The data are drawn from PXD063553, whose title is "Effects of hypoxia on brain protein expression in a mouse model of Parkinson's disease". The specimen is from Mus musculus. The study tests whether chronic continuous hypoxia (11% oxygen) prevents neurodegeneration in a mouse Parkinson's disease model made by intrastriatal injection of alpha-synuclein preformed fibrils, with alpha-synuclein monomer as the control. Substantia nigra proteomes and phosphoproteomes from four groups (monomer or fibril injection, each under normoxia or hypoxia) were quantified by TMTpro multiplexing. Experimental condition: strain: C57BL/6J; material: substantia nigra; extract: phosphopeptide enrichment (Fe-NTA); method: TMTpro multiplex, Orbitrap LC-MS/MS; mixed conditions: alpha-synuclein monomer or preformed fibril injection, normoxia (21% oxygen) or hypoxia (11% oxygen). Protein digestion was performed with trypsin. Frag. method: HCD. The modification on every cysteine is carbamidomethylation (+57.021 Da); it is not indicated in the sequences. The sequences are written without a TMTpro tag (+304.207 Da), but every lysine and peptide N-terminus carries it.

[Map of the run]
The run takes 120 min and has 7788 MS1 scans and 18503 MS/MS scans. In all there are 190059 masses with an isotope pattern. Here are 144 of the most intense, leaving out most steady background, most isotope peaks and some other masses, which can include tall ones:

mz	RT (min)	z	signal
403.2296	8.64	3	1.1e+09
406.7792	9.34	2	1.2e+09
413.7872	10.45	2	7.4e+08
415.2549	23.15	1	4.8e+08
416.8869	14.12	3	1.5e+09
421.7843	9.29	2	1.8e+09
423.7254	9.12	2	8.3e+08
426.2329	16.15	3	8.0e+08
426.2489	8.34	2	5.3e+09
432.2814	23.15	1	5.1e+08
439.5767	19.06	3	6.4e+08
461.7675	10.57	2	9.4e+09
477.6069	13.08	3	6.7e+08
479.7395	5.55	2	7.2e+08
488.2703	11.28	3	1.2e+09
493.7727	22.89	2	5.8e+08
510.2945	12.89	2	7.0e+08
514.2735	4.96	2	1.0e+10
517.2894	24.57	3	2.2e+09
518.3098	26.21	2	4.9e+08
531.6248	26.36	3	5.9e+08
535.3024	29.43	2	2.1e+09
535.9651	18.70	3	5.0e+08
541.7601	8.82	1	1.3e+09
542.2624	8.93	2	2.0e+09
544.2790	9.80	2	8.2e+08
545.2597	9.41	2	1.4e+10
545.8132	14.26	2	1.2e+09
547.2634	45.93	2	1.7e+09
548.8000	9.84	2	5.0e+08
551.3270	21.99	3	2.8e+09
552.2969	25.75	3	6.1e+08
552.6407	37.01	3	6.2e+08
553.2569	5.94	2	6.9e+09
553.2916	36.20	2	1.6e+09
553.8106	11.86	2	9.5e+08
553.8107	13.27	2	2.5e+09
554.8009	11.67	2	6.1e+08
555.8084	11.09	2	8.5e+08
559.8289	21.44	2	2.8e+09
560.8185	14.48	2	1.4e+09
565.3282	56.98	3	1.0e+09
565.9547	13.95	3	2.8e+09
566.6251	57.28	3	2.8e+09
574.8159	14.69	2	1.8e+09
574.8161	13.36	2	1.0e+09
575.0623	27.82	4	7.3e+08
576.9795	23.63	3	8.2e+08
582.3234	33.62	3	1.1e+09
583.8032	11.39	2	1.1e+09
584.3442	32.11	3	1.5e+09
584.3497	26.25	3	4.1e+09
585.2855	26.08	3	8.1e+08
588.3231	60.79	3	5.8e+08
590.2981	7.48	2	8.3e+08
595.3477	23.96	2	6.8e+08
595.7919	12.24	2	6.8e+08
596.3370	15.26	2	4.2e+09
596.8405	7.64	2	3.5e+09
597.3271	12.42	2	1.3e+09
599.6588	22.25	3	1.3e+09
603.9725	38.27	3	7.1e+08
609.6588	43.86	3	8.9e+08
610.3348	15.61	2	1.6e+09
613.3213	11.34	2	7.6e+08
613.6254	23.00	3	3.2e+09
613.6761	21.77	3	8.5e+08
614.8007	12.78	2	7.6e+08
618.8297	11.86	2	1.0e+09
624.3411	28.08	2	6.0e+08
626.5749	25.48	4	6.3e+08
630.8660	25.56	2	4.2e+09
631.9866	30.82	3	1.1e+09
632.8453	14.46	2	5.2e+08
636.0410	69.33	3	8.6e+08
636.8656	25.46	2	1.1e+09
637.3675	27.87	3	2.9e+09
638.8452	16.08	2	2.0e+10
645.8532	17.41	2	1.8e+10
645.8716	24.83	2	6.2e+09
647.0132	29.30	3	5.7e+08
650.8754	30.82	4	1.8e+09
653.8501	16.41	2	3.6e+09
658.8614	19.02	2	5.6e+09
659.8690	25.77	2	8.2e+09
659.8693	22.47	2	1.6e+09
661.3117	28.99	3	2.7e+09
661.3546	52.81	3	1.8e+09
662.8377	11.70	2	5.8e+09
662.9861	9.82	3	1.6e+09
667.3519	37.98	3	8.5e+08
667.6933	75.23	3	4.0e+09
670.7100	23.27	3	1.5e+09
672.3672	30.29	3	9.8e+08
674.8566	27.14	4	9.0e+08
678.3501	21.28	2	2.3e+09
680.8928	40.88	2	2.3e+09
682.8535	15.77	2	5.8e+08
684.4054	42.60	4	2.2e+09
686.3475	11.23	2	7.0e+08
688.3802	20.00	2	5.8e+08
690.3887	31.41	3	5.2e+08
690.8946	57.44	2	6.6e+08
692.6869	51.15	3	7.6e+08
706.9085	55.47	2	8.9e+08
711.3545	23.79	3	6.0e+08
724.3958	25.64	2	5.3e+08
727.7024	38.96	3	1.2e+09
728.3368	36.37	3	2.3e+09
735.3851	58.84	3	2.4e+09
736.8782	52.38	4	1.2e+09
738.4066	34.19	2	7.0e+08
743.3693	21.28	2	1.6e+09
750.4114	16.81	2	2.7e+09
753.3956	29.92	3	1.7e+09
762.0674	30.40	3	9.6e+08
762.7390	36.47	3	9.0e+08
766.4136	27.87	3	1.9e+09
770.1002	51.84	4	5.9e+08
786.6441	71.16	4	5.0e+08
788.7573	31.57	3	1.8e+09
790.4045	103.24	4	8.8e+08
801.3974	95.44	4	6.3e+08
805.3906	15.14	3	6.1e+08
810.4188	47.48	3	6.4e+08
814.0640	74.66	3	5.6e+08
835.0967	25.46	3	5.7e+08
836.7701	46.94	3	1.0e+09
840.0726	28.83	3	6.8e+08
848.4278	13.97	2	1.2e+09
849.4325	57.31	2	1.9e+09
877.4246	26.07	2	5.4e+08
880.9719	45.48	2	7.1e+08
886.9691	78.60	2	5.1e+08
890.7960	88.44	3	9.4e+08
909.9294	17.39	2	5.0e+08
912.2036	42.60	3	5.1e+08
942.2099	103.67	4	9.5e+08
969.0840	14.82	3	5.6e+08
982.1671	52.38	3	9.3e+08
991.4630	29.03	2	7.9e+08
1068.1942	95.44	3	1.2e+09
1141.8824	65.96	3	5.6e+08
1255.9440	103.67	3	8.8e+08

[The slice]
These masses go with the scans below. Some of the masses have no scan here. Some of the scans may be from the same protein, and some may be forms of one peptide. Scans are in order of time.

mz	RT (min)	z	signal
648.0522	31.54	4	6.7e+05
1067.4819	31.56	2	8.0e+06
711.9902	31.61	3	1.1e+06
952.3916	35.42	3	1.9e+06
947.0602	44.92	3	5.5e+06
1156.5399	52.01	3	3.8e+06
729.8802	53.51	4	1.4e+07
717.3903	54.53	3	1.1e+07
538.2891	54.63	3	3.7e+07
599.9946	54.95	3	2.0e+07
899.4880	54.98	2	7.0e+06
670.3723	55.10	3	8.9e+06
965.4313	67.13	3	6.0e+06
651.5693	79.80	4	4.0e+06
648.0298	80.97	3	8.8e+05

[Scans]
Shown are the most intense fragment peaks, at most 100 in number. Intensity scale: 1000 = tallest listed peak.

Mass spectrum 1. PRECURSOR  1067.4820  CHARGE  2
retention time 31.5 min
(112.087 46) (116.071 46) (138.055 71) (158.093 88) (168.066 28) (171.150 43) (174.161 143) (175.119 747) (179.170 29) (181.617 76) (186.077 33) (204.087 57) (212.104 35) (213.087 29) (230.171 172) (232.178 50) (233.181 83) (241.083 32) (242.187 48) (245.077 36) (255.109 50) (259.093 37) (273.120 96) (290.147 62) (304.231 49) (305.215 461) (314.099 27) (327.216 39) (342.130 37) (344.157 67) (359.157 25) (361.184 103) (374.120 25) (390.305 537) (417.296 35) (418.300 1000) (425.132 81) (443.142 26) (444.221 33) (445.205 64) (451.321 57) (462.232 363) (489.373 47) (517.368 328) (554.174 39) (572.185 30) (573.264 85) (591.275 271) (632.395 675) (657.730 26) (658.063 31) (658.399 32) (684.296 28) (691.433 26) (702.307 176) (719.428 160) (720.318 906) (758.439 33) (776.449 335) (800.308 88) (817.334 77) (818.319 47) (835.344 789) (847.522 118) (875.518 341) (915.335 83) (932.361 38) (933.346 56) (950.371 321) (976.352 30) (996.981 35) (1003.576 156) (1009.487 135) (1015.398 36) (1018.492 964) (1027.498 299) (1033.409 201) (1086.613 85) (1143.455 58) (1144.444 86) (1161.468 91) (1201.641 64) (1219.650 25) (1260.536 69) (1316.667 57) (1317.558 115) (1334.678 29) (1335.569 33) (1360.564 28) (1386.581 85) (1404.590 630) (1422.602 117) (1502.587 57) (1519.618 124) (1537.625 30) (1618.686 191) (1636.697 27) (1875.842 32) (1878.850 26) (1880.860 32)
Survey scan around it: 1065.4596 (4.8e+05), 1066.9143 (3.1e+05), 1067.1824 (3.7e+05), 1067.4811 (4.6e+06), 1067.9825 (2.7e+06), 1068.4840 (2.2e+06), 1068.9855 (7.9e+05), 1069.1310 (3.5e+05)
Fragment annotation:
m/z 175.119: y1
m/z 290.147: y2
m/z 361.184: y3
m/z 462.232: y4
m/z 591.275: y5
m/z 720.318: y6
m/z 835.344: y7
m/z 950.371: y8
m/z 418.300: b1
m/z 517.368: b2
m/z 632.395: b3
m/z 719.428: b4
m/z 776.449: b5
m/z 875.518: b6
m/z 1003.576: b7
m/z 158.093: y1-NH3
m/z 273.120: y2-NH3
m/z 344.157: y3-NH3
m/z 444.221: y4-H2O
m/z 445.205: y4-NH3
m/z 573.264: y5-H2O
m/z 702.307: y6-H2O
m/z 817.334: y7-H2O
m/z 818.319: y7-NH3
m/z 932.361: y8-H2O
m/z 933.346: y8-NH3
m/z 1033.409: y9-H3PO4
m/z 1161.468: y10-H3PO4
m/z 1260.536: y11-H3PO4
m/z 1317.558: y12-H3PO4
m/z 1404.590: y13-H3PO4
m/z 1519.618: y14-H3PO4
m/z 1618.686: y15-H3PO4
m/z 758.439: b5-H2O
m/z 1086.613: b8-H3PO4
m/z 1201.641: b9-H3PO4
m/z 1316.667: b10-H3PO4
m/z 390.305: a1
m/z 489.373: a2
m/z 691.433: a4
m/z 847.522: a6
m/z 1018.492: precursor-H3PO4²⁺
m/z 241.083: internal EE-H2O
m/z 245.077: internal DE
m/z 259.093: internal EE
m/z 359.157: internal VDSG
m/z 374.120: internal DEE
m/z 112.087: imm(R-NH3)
m/z 305.215: cleaved tag
Ranked matches: {"IVDSGVQT[Phospho]DDEETADR": 0.99}
From: Protein piccolo (Pclo, Q9QYX7)

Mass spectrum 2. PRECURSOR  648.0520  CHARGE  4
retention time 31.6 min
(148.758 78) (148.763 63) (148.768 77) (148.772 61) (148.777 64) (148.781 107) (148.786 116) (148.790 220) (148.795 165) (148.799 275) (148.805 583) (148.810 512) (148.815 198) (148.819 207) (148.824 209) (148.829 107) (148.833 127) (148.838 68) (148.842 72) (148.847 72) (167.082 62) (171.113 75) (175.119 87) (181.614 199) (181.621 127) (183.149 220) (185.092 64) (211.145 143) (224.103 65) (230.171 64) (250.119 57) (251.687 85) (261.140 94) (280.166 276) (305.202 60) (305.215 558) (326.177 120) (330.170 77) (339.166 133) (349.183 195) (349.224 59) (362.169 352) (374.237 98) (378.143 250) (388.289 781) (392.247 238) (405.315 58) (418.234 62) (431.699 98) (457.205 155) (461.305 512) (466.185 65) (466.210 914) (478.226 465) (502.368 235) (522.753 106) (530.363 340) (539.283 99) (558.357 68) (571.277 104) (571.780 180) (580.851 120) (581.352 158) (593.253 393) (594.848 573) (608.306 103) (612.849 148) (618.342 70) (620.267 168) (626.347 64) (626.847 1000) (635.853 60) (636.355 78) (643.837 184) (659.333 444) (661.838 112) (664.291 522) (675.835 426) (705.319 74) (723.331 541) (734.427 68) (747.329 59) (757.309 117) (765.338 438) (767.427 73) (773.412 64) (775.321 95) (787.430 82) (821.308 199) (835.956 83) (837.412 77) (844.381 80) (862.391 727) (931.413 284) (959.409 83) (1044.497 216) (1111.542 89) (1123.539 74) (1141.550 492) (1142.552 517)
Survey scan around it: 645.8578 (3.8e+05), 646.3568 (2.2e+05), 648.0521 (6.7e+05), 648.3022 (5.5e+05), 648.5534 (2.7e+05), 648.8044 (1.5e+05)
Fragment annotation:
m/z 175.119: y1
m/z 349.183: y3
m/z 478.226: y4
m/z 593.253: y5
m/z 664.291: y6
m/z 765.338: y7
m/z 862.391: y8
m/z 431.699: y8²⁺
m/z 620.267: y11²⁺
m/z 392.247: b1
m/z 539.283: b2
m/z 821.308: b4
m/z 675.835: b6²⁺
m/z 747.329: y7-H2O
m/z 844.381: y8-H2O
m/z 931.413: y9-H3PO4
m/z 466.210: y9-H3PO4²⁺
m/z 1044.497: y10-H3PO4
m/z 522.753: y10-H3PO4²⁺
m/z 1141.550: y11-H3PO4
m/z 571.277: y11-H3PO4²⁺
m/z 787.430: y12-H3PO4²⁺
m/z 835.956: y13-H3PO4²⁺
m/z 608.306: b3-H3PO4
m/z 723.331: b4-H3PO4
m/z 757.309: b4-CH4SO
m/z 626.847: b6-H3PO4²⁺
m/z 378.143: internal PLS[Phospho]
m/z 305.215: cleaved tag
m/z 1142.552: y11-H3PO4 13C
Ranked matches: {"SM[Oxidation]S[Phospho]DPKPLS[Phospho]PTADESSR": 0.95}
From: Protein piccolo (Pclo, Q9QYX7)

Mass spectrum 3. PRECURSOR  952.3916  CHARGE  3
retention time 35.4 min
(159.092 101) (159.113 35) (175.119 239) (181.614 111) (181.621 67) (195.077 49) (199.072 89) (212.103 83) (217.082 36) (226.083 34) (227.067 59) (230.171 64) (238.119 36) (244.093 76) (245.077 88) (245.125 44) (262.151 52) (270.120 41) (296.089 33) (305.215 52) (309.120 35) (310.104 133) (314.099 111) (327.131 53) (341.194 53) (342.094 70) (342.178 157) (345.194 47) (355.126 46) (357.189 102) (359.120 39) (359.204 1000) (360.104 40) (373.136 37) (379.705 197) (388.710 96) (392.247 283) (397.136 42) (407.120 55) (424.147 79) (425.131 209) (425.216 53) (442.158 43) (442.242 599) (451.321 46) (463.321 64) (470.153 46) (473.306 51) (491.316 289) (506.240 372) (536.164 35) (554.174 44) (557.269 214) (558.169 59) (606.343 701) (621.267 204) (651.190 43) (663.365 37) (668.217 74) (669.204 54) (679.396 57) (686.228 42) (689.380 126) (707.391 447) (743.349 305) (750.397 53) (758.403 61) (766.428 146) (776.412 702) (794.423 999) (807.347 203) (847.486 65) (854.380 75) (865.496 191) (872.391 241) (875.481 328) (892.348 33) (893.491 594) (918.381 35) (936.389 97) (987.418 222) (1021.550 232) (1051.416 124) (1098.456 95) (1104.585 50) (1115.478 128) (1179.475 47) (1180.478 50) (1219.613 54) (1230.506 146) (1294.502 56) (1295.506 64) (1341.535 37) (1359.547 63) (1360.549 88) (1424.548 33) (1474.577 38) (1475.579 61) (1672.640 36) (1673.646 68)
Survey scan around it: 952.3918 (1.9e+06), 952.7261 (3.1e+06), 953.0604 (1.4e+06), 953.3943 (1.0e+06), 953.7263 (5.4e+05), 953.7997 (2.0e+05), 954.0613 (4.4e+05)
Fragment annotation:
m/z 175.119: y1
m/z 262.151: y2
m/z 359.204: y3
m/z 506.240: y4
m/z 621.267: y5
m/z 807.347: y6
m/z 936.389: y7
m/z 1051.416: y8
m/z 1179.475: y9
m/z 1294.502: y10
m/z 392.247: b1
m/z 491.316: b2
m/z 606.343: b3
m/z 707.391: b4
m/z 794.423: b5
m/z 893.491: b6
m/z 1021.550: b7
m/z 245.125: y2-NH3
m/z 341.194: y3-H2O
m/z 342.178: y3-NH3
m/z 442.242: y4-CH4SO
m/z 557.269: y5-CH4SO
m/z 743.349: y6-CH4SO
m/z 872.391: y7-CH4SO
m/z 918.381: y7-H2O
m/z 987.418: y8-CH4SO
m/z 1115.478: y9-CH4SO
m/z 1230.506: y10-CH4SO
m/z 1359.547: y11-CH4SO
m/z 1474.577: y12-CH4SO
m/z 473.306: b2-H2O
m/z 689.380: b4-H2O
m/z 776.412: b5-H2O
m/z 875.481: b6-H2O
m/z 1104.585: b8-H3PO4
m/z 1219.613: b9-H3PO4
m/z 463.321: a2
m/z 679.396: a4
m/z 766.428: a5
m/z 865.496: a6
m/z 199.072: internal DT-H2O
m/z 217.082: internal DT
m/z 227.067: internal DE-H2O
m/z 244.093: internal DQ
m/z 245.077: internal DE
m/z 342.094: internal DDE-H2O
m/z 355.126: internal EDQ-H2O
m/z 359.120: internal DQD
m/z 360.104: internal DDE
m/z 373.136: internal EDQ
m/z 159.092: imm(W)
m/z 305.215: cleaved tag
m/z 1180.478: y9 13C
m/z 1295.506: y10 13C
m/z 1360.549: y11-CH4SO 13C
m/z 1475.579: y12-CH4SO 13C
Ranked matches: {"SVDTSVQT[Phospho]DDEDQDEWDM[Oxidation]PSR": 0.99}
From: Protein piccolo (Pclo, Q9QYX7)

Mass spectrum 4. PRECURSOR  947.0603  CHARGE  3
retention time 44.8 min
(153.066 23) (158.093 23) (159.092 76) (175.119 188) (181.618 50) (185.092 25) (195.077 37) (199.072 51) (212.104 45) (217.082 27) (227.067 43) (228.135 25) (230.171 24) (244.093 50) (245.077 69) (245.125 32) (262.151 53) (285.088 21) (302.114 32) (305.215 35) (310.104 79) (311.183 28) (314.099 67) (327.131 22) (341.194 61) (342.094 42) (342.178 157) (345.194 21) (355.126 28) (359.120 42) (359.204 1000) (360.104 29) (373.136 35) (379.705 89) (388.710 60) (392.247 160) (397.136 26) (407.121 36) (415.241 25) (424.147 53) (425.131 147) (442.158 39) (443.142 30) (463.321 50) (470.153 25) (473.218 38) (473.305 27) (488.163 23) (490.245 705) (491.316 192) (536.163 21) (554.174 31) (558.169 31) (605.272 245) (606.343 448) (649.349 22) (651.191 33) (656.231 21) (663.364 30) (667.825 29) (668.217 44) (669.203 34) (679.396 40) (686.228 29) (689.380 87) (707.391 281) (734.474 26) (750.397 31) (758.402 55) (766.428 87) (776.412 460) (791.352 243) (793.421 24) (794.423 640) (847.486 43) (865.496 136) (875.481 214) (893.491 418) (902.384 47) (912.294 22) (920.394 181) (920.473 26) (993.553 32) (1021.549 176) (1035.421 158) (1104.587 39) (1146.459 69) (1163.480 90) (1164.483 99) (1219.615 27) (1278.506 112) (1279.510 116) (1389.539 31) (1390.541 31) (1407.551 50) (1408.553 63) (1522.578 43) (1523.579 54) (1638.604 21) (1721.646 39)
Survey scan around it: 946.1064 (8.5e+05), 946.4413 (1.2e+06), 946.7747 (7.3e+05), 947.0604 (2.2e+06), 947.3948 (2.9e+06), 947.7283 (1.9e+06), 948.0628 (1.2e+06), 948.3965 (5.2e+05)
Relative to scan 3, this peptide measures about 15.99 Da lighter. Recurring here: scan 3's b3, b4, b5, b6, b7, y1, y2 and y3. Moved by the same mass: that scan's y4 to 490.245, y5 to 605.272, y6 to 791.352, y7 to 920.394, y8 to 1035.421.
Fragment annotation:
m/z 175.119: y1
m/z 262.151: y2
m/z 359.204: y3
m/z 490.245: y4
m/z 605.272: y5
m/z 791.352: y6
m/z 920.394: y7
m/z 1035.421: y8
m/z 1163.480: y9
m/z 1278.506: y10
m/z 1407.551: y11
m/z 1522.578: y12
m/z 392.247: b1
m/z 491.316: b2
m/z 606.343: b3
m/z 707.391: b4
m/z 794.423: b5
m/z 893.491: b6
m/z 1021.549: b7
m/z 158.093: y1-NH3
m/z 245.125: y2-NH3
m/z 341.194: y3-H2O
m/z 342.178: y3-NH3
m/z 473.218: y4-NH3
m/z 902.384: y7-H2O
m/z 1146.459: y9-NH3
m/z 1389.539: y11-H2O
m/z 473.305: b2-H2O
m/z 689.380: b4-H2O
m/z 776.412: b5-H2O
m/z 875.481: b6-H2O
m/z 1104.587: b8-H3PO4
m/z 1219.615: b9-H3PO4
m/z 463.321: a2
m/z 679.396: a4
m/z 766.428: a5
m/z 865.496: a6
m/z 993.553: a7
m/z 185.092: internal PS
m/z 199.072: internal DT-H2O
m/z 217.082: internal DT
m/z 227.067: internal DE-H2O
m/z 228.135: internal VQ
m/z 244.093: internal DQ
m/z 245.077: internal DE
m/z 302.114: internal WD
m/z 342.094: internal DDE-H2O
m/z 355.126: internal EDQ-H2O
m/z 359.120: internal DQD
m/z 360.104: internal DDE
m/z 373.136: internal EDQ
m/z 488.163: internal DEDQ
m/z 159.092: imm(W)
m/z 305.215: cleaved tag
m/z 1164.483: y9 13C
m/z 1279.510: y10 13C
m/z 1390.541: y11-H2O 13C
m/z 1408.553: y11 13C
m/z 1523.579: y12 13C
Ranked matches: {"SVDTSVQT[Phospho]DDEDQDEWDMPSR": 0.99}
From: Protein piccolo (Pclo, Q9QYX7)

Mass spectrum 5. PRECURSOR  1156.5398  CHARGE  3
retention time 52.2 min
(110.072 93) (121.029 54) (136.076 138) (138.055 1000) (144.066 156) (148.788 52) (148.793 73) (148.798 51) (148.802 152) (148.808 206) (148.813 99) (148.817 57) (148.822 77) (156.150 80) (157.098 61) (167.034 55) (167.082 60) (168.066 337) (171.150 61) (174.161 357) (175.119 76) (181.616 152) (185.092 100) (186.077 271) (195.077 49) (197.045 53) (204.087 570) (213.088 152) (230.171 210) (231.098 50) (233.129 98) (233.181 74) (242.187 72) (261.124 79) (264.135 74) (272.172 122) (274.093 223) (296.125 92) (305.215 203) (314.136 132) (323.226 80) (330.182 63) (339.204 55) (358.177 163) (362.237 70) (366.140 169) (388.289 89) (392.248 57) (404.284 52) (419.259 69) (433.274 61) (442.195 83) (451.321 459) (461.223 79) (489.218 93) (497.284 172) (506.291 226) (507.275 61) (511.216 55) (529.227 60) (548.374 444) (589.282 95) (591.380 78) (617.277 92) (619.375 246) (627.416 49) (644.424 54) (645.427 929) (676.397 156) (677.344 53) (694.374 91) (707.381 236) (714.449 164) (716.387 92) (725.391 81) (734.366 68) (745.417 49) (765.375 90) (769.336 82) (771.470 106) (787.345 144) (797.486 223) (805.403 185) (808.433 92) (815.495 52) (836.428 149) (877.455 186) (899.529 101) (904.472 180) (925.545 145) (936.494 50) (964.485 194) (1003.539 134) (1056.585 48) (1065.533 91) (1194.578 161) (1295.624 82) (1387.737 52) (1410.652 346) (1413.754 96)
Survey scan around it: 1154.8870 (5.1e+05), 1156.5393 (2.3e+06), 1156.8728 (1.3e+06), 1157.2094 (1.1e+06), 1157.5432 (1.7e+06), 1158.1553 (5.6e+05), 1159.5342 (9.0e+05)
Fragment annotation:
m/z 451.321: y1
m/z 548.374: y2
m/z 645.427: y3
m/z 765.375: y11²⁺
m/z 362.237: b1
m/z 419.259: b2
m/z 506.291: b3
m/z 619.375: b4
m/z 676.397: b5
m/z 836.428: b6
m/z 964.485: b7
m/z 1065.533: b8
m/z 1194.578: b9
m/z 1295.624: b10
m/z 1410.652: b11
m/z 627.416: y3-H2O
m/z 714.449: y4-H3PO4
m/z 815.495: y5-H3PO4
m/z 716.387: y11-H3PO4²⁺
m/z 591.380: a4
m/z 808.433: a6
m/z 936.494: a7
m/z 296.125: internal TDP-H2O
m/z 314.136: internal TDP
m/z 358.177: internal PPY
m/z 442.195: internal PDTQ
m/z 489.218: internal PPYM
m/z 529.227: internal PDTQS
m/z 617.277: internal PPYMGA
m/z 136.076: imm(Y)
m/z 305.215: cleaved tag
Ranked matches: {"GGSLGCQTETDPDTQSPPYMGATS[Phospho]PPK": 0.98}
From: Protein piccolo (Pclo, Q9QYX7)

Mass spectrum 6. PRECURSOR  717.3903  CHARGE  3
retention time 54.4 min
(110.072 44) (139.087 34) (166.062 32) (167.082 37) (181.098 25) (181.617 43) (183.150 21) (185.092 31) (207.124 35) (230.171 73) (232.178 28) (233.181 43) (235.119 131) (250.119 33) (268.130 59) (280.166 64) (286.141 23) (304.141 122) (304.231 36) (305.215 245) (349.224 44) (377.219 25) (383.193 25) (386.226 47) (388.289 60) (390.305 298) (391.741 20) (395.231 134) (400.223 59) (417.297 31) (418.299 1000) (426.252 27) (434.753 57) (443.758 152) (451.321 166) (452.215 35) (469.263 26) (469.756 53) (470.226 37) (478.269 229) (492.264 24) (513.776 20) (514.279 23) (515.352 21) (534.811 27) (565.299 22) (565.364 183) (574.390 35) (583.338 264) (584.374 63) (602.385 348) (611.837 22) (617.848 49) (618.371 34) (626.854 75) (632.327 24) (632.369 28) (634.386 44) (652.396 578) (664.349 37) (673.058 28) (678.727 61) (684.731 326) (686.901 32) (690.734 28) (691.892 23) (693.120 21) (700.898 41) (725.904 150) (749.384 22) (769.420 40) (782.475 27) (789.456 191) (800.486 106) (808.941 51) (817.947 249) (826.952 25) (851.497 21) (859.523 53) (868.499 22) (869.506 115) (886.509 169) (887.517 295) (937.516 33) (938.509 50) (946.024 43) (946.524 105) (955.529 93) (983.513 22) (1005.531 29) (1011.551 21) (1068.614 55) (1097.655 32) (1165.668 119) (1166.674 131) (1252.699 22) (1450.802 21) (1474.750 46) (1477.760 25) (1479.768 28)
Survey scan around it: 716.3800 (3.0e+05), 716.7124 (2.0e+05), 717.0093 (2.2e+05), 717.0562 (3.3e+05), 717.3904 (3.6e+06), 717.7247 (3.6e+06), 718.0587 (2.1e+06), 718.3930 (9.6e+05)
Fragment annotation:
m/z 451.321: y1
m/z 565.364: y2
m/z 652.396: y3
m/z 789.456: y4
m/z 395.231: y4²⁺
m/z 886.509: y5
m/z 443.758: y5²⁺
m/z 632.327: y8²⁺
m/z 418.299: b1
m/z 515.352: b2
m/z 602.385: b3
m/z 800.486: b5
m/z 887.517: b6
m/z 1097.655: b8
m/z 634.386: y3-H2O
m/z 386.226: y4-H2O²⁺
m/z 868.499: y5-H2O
m/z 434.753: y5-H2O²⁺
m/z 955.529: y6-H3PO4
m/z 478.269: y6-H3PO4²⁺
m/z 1068.614: y7-H3PO4
m/z 534.811: y7-H3PO4²⁺
m/z 1165.668: y8-H3PO4
m/z 583.338: y8-H3PO4²⁺
m/z 1252.699: y9-H3PO4
m/z 626.854: y9-H3PO4²⁺
m/z 1450.802: y11-H3PO4
m/z 725.904: y11-H3PO4²⁺
m/z 769.420: y12-H3PO4²⁺
m/z 817.947: y13-H3PO4²⁺
m/z 584.374: b3-H2O
m/z 782.475: b5-H2O
m/z 869.506: b6-H2O
m/z 1166.674: b9-H3PO4
m/z 700.898: b11-H3PO4²⁺
m/z 390.305: a1
m/z 574.390: a3
m/z 859.523: a6
m/z 684.731: precursor-H3PO4³⁺
m/z 167.082: internal PS-H2O
m/z 185.092: internal PS
m/z 207.124: internal PH-CO
m/z 235.119: internal PH
m/z 268.130: internal SPT-H2O
m/z 286.141: internal SPT
m/z 383.193: internal PSPT
m/z 470.226: internal PSPTS
m/z 110.072: imm(H)
m/z 305.215: cleaved tag
Ranked matches: {"LPSPTSPLS[Phospho]PHSNK": 0.99}
From: Protein piccolo (Pclo, Q9QYX7)

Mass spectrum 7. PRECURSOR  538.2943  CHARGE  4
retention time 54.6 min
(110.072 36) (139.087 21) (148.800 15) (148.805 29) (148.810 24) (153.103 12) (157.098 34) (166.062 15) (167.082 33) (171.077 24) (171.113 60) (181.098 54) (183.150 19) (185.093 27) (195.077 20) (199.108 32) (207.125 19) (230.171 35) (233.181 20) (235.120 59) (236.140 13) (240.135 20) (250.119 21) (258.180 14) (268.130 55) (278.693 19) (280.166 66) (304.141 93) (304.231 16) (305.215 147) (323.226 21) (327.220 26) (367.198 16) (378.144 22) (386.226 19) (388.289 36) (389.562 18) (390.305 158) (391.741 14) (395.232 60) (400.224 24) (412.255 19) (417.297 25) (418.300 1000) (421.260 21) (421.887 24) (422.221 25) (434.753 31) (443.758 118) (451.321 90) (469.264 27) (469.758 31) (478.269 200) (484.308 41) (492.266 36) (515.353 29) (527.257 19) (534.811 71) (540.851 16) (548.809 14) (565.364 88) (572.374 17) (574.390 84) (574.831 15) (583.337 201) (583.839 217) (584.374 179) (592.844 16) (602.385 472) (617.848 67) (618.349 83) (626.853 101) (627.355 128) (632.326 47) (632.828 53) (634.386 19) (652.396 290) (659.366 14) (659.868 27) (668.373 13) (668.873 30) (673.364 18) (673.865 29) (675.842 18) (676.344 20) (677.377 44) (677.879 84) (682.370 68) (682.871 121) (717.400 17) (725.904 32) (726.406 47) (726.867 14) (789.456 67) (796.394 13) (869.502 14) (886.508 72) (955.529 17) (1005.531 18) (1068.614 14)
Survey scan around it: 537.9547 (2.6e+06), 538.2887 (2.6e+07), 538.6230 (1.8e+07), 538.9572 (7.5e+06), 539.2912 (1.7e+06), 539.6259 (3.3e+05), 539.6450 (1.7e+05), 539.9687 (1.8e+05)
Same neutral mass as scan 6, at another charge and at about the same time. The peaks in common include scan 6's y1, y2, y3, y4, y4²⁺, y5, y5²⁺ and y8²⁺.
Fragment annotation:
m/z 451.321: y1
m/z 565.364: y2
m/z 652.396: y3
m/z 789.456: y4
m/z 395.232: y4²⁺
m/z 886.508: y5
m/z 443.758: y5²⁺
m/z 527.257: y6²⁺
m/z 632.326: y8²⁺
m/z 421.887: y8³⁺
m/z 675.842: y9²⁺
m/z 418.300: b1
m/z 515.353: b2
m/z 602.385: b3
m/z 634.386: y3-H2O
m/z 386.226: y4-H2O²⁺
m/z 434.753: y5-H2O²⁺
m/z 955.529: y6-H3PO4
m/z 478.269: y6-H3PO4²⁺
m/z 1068.614: y7-H3PO4
m/z 534.811: y7-H3PO4²⁺
m/z 583.337: y8-H3PO4²⁺
m/z 626.853: y9-H3PO4²⁺
m/z 677.377: y10-H3PO4²⁺
m/z 725.904: y11-H3PO4²⁺
m/z 584.374: b3-H2O
m/z 869.502: b6-H2O
m/z 390.305: a1
m/z 574.390: a3
m/z 157.098: internal PS-CO
m/z 167.082: internal PS-H2O
m/z 171.113: internal PT-CO
m/z 181.098: internal PT-H2O
m/z 185.093: internal PS
m/z 199.108: internal PT
m/z 207.125: internal PH-CO
m/z 235.120: internal PH
m/z 378.144: internal PLS[Phospho]
m/z 110.072: imm(H)
m/z 305.215: cleaved tag
m/z 422.221: y8³⁺ 13C
m/z 583.839: y8-H3PO4²⁺ 13C
m/z 627.355: y9-H3PO4²⁺ 13C
m/z 632.828: y8²⁺ 13C
m/z 676.344: y9²⁺ 13C
m/z 726.406: y11-H3PO4²⁺ 13C
Ranked matches: {"LPSPTSPLS[Phospho]PHSNK": 0.99}
From: Protein piccolo (Pclo, Q9QYX7)

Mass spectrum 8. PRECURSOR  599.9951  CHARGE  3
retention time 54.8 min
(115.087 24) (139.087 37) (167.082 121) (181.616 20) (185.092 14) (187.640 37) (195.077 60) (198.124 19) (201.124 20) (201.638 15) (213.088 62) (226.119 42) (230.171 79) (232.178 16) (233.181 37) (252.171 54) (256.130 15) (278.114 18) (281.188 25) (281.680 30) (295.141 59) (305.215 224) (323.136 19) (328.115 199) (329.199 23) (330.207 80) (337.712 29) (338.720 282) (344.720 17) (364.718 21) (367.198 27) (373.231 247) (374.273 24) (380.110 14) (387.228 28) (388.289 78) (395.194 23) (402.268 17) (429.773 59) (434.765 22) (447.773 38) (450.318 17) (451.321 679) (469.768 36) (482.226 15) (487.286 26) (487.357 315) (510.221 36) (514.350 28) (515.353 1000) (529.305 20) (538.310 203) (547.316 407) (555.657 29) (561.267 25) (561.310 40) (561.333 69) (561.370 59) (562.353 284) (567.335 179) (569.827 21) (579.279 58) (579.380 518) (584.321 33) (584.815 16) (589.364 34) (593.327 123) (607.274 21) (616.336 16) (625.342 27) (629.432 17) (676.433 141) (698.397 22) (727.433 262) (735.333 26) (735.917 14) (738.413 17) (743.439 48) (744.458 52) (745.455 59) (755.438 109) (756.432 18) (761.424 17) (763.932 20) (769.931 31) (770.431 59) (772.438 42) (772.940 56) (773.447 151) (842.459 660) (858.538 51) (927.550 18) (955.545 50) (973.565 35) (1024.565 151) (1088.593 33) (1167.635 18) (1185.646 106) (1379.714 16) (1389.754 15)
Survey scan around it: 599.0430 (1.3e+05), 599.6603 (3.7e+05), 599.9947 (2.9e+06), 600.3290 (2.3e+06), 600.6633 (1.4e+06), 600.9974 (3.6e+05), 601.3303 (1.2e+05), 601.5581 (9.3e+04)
Fragment annotation:
m/z 451.321: y1
m/z 579.380: y2
m/z 676.433: y3
m/z 338.720: y3²⁺
m/z 402.268: b1
m/z 515.353: b2
m/z 727.433: b4
m/z 842.459: b5
m/z 955.545: b6
m/z 561.370: y2-H2O
m/z 562.353: y2-NH3
m/z 281.680: y2-NH3²⁺
m/z 330.207: y3-NH3²⁺
m/z 745.455: y4-H3PO4
m/z 373.231: y4-H3PO4²⁺
m/z 858.538: y5-H3PO4
m/z 429.773: y5-H3PO4²⁺
m/z 973.565: y6-H3PO4
m/z 487.286: y6-H3PO4²⁺
m/z 1088.593: y7-H3PO4
m/z 1185.646: y8-H3PO4
m/z 593.327: y8-H3PO4²⁺
m/z 1024.565: b7-H3PO4
m/z 374.273: a1
m/z 487.357: a2
m/z 927.550: a6
m/z 567.335: precursor-H3PO4³⁺
m/z 185.092: internal PD-CO
m/z 198.124: internal PQ-CO
m/z 213.088: internal PD
m/z 226.119: internal PQ
m/z 328.115: internal PDD
m/z 305.215: cleaved tag
Ranked matches: {"PLPDDIS[Phospho]PQK": 0.99}
From: Protein piccolo (Pclo, Q9QYX7)

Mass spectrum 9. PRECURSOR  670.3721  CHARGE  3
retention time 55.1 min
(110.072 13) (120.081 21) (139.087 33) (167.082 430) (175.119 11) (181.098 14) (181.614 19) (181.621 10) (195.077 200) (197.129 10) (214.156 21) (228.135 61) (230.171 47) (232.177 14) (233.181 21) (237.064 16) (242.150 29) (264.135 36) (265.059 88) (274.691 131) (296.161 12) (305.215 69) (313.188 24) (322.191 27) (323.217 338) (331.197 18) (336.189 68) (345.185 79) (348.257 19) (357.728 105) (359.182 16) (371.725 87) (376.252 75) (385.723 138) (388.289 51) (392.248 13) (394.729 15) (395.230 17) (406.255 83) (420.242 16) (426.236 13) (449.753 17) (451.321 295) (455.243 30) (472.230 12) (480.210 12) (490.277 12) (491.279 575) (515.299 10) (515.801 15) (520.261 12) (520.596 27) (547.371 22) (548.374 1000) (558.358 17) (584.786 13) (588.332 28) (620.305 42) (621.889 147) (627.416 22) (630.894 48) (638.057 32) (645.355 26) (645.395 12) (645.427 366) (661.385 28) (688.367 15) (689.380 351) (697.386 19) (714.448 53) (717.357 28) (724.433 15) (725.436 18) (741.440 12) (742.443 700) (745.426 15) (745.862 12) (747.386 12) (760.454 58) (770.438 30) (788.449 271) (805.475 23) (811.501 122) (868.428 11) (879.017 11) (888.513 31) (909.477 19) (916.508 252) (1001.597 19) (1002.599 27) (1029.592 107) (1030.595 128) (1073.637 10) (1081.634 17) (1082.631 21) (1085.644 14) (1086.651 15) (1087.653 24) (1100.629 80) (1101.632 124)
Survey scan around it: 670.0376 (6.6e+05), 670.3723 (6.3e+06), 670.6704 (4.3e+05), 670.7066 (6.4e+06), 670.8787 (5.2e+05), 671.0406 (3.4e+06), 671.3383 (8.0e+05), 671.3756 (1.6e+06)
Fragment annotation:
m/z 451.321: y1
m/z 548.374: y2
m/z 274.691: y2²⁺
m/z 645.427: y3
m/z 323.217: y3²⁺
m/z 909.477: y5
m/z 455.243: y5²⁺
m/z 376.252: b1
m/z 491.279: b2
m/z 588.332: b3
m/z 689.380: b4
m/z 788.449: b5
m/z 916.508: b6
m/z 1029.592: b7
m/z 1100.629: b8
m/z 627.416: y3-H2O
m/z 714.448: y4-H3PO4
m/z 357.728: y4-H3PO4²⁺
m/z 811.501: y5-H3PO4
m/z 406.255: y5-H3PO4²⁺
m/z 770.438: b5-H2O
m/z 348.257: a1
m/z 661.385: a4
m/z 760.454: a5
m/z 888.513: a6
m/z 1001.597: a7
m/z 214.156: internal QL-CO
m/z 228.135: internal VQ
m/z 237.064: internal PS[Phospho]-CO
m/z 242.150: internal QL
m/z 265.059: internal PS[Phospho]
m/z 313.188: internal QLA
m/z 426.236: internal PTVQ
m/z 305.215: cleaved tag
m/z 1030.595: b7 13C
Ranked matches: {"ADPTVQLAPS[Phospho]PPK": 0.99}
From: Protein piccolo (Pclo, Q9QYX7)

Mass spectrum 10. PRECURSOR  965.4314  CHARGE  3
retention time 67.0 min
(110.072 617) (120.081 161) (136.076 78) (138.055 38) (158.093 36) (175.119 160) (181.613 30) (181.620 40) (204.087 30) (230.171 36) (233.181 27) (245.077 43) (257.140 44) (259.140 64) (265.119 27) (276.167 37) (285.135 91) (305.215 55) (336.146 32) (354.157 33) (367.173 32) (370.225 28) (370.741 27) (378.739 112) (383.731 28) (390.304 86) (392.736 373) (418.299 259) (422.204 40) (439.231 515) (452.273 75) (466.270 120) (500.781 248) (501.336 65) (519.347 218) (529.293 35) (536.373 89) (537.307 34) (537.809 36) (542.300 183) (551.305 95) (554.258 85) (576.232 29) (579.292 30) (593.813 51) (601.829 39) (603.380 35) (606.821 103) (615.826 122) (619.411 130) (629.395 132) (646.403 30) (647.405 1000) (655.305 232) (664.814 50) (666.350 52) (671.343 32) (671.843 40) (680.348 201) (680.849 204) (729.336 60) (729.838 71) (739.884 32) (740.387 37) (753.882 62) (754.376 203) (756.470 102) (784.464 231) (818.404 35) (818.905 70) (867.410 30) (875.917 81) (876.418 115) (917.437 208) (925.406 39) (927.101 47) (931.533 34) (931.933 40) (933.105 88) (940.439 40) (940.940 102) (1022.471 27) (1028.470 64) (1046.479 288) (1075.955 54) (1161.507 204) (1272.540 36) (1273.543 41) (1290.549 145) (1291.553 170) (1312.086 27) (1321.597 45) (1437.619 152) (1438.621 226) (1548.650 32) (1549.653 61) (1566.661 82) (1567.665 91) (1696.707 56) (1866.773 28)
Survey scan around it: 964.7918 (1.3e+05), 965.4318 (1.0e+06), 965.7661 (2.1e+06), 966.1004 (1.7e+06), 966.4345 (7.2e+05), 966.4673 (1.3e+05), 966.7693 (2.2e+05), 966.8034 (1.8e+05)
Fragment annotation:
m/z 175.119: y1
m/z 276.167: y2
m/z 439.231: y3
m/z 554.258: y4
m/z 655.305: y5
m/z 754.376: y6
m/z 917.437: y7
m/z 1046.479: y8
m/z 1161.507: y9
m/z 1290.549: y10
m/z 1437.619: y11
m/z 1566.661: y12
m/z 418.299: b1
m/z 519.347: b2
m/z 647.405: b3
m/z 784.464: b4
m/z 392.736: b4²⁺
m/z 931.533: b5
m/z 466.270: b5²⁺
m/z 664.814: b8²⁺
m/z 729.336: b9²⁺
m/z 158.093: y1-NH3
m/z 259.140: y2-NH3
m/z 422.204: y3-NH3
m/z 1028.470: y8-H2O
m/z 1272.540: y10-H2O
m/z 1548.650: y12-H2O
m/z 501.336: b2-H2O
m/z 629.395: b3-H2O
m/z 383.731: b4-H2O²⁺
m/z 500.781: b6-H3PO4²⁺
m/z 551.305: b7-H3PO4²⁺
m/z 615.826: b8-H3PO4²⁺
m/z 680.348: b9-H3PO4²⁺
m/z 753.882: b10-H3PO4²⁺
m/z 818.404: b11-H3PO4²⁺
m/z 875.917: b12-H3PO4²⁺
m/z 940.439: b13-H3PO4²⁺
m/z 390.304: a1
m/z 619.411: a3
m/z 756.470: a4
m/z 245.077: internal ED
m/z 257.140: internal HF-CO
m/z 265.119: internal YT
m/z 285.135: internal HF
m/z 367.173: internal TQH
m/z 110.072: imm(H)
m/z 120.081: imm(F)
m/z 136.076: imm(Y)
m/z 305.215: cleaved tag
m/z 680.849: b9-H3PO4²⁺ 13C
m/z 729.838: b9²⁺ 13C
m/z 876.418: b12-H3PO4²⁺ 13C
m/z 1273.543: y10-H2O 13C
m/z 1291.553: y10 13C
m/z 1438.621: y11 13C
m/z 1567.665: y12 13C
Ranked matches: {"ITQHFS[Phospho]TEEFEDEYVTDYTR": 0.98}
From: Protein piccolo (Pclo, Q9QYX7)

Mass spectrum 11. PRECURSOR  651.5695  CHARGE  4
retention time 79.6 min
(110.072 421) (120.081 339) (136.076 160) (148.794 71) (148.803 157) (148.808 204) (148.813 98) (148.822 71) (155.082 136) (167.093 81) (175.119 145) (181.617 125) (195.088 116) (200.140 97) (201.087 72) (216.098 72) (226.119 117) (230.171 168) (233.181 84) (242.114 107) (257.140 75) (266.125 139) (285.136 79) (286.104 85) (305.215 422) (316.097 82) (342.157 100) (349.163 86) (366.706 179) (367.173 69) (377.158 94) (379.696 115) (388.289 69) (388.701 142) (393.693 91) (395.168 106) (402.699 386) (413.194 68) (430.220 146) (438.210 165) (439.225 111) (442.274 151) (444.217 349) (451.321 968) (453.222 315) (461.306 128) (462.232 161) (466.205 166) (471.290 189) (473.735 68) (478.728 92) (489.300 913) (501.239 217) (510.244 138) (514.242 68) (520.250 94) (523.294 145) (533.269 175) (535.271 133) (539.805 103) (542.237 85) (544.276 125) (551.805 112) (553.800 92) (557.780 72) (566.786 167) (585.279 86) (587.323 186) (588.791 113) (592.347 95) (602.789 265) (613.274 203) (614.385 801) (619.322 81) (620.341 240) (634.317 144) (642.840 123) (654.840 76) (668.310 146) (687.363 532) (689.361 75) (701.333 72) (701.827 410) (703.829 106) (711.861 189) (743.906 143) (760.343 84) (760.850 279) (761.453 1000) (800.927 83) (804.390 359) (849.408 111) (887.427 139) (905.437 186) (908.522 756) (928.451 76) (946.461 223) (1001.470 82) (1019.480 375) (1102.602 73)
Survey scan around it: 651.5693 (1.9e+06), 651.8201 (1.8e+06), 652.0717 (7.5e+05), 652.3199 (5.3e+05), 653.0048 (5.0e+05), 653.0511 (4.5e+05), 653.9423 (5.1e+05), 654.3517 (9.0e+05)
Fragment annotation:
m/z 451.321: y1
m/z 614.385: y2
m/z 761.453: y3
m/z 908.522: y4
m/z 523.294: y5²⁺
m/z 1102.602: y6
m/z 551.805: y6²⁺
m/z 587.323: y7²⁺
m/z 687.363: y9²⁺
m/z 743.906: y10²⁺
m/z 800.927: y11²⁺
m/z 489.300: b2
m/z 620.341: b3
m/z 642.840: y8-H2O²⁺
m/z 471.290: b2-H2O
m/z 689.361: b4-H3PO4
m/z 804.390: b5-H3PO4
m/z 905.437: b6-H3PO4
m/z 1019.480: b7-H3PO4
m/z 946.461: b15-H3PO4²⁺
m/z 461.306: a2
m/z 592.347: a3
m/z 167.093: internal GH-CO
m/z 195.088: internal GH
m/z 201.087: internal AE
m/z 216.098: internal TN
m/z 257.140: internal HF-CO
m/z 266.125: internal AGH
m/z 285.136: internal HF
m/z 342.157: internal GHF
m/z 395.168: internal EAGH
m/z 413.194: internal AGHF
m/z 110.072: imm(H)
m/z 120.081: imm(F)
m/z 136.076: imm(Y)
m/z 305.215: cleaved tag
Ranked matches: {"PSMS[Phospho]DTNLAEAGHFFYK": 0.95}
From: Protein piccolo (Pclo, Q9QYX7)

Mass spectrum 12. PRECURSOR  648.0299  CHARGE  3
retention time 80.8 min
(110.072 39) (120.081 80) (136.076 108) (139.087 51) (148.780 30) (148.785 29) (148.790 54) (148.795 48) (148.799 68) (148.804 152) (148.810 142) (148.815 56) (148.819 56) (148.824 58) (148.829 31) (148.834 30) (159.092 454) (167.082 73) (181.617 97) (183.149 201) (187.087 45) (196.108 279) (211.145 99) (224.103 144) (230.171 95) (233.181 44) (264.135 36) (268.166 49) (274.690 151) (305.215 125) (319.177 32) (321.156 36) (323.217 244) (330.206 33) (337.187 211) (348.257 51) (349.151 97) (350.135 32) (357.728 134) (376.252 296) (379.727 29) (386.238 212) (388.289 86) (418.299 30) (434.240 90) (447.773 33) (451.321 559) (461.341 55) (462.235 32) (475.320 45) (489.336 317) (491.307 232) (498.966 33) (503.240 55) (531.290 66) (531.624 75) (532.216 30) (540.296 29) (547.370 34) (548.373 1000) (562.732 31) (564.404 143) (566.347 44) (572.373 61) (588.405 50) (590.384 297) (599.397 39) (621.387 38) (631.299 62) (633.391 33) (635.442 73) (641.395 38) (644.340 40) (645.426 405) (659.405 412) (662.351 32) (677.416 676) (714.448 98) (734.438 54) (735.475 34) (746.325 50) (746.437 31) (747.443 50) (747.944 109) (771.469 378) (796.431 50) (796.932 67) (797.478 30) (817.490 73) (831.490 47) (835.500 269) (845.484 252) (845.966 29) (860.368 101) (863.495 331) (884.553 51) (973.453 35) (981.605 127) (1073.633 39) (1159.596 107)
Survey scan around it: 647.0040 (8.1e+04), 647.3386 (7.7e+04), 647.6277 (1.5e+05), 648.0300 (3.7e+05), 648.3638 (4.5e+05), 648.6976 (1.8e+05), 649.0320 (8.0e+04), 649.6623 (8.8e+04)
Fragment annotation:
m/z 451.321: y1
m/z 548.373: y2
m/z 274.690: y2²⁺
m/z 645.426: y3
m/z 323.217: y3²⁺
m/z 540.296: y7²⁺
m/z 376.252: b1
m/z 489.336: b2
m/z 590.384: b3
m/z 677.416: b4
m/z 863.495: b5
m/z 1073.633: b7
m/z 714.448: y4-H3PO4
m/z 357.728: y4-H3PO4²⁺
m/z 771.469: y5-H3PO4
m/z 386.238: y5-H3PO4²⁺
m/z 884.553: y6-H3PO4
m/z 981.605: y7-H3PO4
m/z 491.307: y7-H3PO4²⁺
m/z 531.290: y7-H2O²⁺
m/z 572.373: b3-H2O
m/z 659.405: b4-H2O
m/z 845.484: b5-H2O
m/z 348.257: a1
m/z 461.341: a2
m/z 835.500: a5
m/z 183.149: internal PL-CO
m/z 211.145: internal PL
m/z 268.166: internal PLG
m/z 532.216: internal PLGS[Phospho]P
m/z 159.092: imm(W)
m/z 305.215: cleaved tag
Ranked matches: {"AITSWPLGS[Phospho]PPK": 0.99}
From: Protein piccolo (Pclo, Q9QYX7)

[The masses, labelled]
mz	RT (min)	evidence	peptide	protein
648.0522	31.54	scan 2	SM[Oxidation]S[Phospho]DPKPLS[Phospho]PTADESSR	Pclo
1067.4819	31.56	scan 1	IVDSGVQT[Phospho]DDEETADR	Pclo
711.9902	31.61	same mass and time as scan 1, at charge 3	IVDSGVQT[Phospho]DDEETADR	Pclo
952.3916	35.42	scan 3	SVDTSVQT[Phospho]DDEDQDEWDM[Oxidation]PSR	Pclo
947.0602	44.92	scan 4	SVDTSVQT[Phospho]DDEDQDEWDMPSR	Pclo
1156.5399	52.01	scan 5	GGSLGCQTETDPDTQSPPYMGATS[Phospho]PPK	Pclo
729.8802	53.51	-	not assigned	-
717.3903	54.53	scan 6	LPSPTSPLS[Phospho]PHSNK	Pclo
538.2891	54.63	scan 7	LPSPTSPLS[Phospho]PHSNK	Pclo
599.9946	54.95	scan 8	PLPDDIS[Phospho]PQK	Pclo
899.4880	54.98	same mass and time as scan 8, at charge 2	PLPDDIS[Phospho]PQK	Pclo
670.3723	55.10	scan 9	ADPTVQLAPS[Phospho]PPK	Pclo
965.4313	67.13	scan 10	ITQHFS[Phospho]TEEFEDEYVTDYTR	Pclo
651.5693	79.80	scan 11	PSMS[Phospho]DTNLAEAGHFFYK	Pclo
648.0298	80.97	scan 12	AITSWPLGS[Phospho]PPK	Pclo

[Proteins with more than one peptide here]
- Scans 1, 2, 3, 4, 5, 6, 7, 8, 9, 10, 11 and 12: 10 peptides of Protein piccolo (Pclo, Q9QYX7). These scans cover residues 2067-2086, 2487-2500, 2533-2544, 2921-2937, 3369-3384, 3396-3416, 3491-3517, 3536-3548, 3576-3585 and 3608-3624 of its 5068 residues.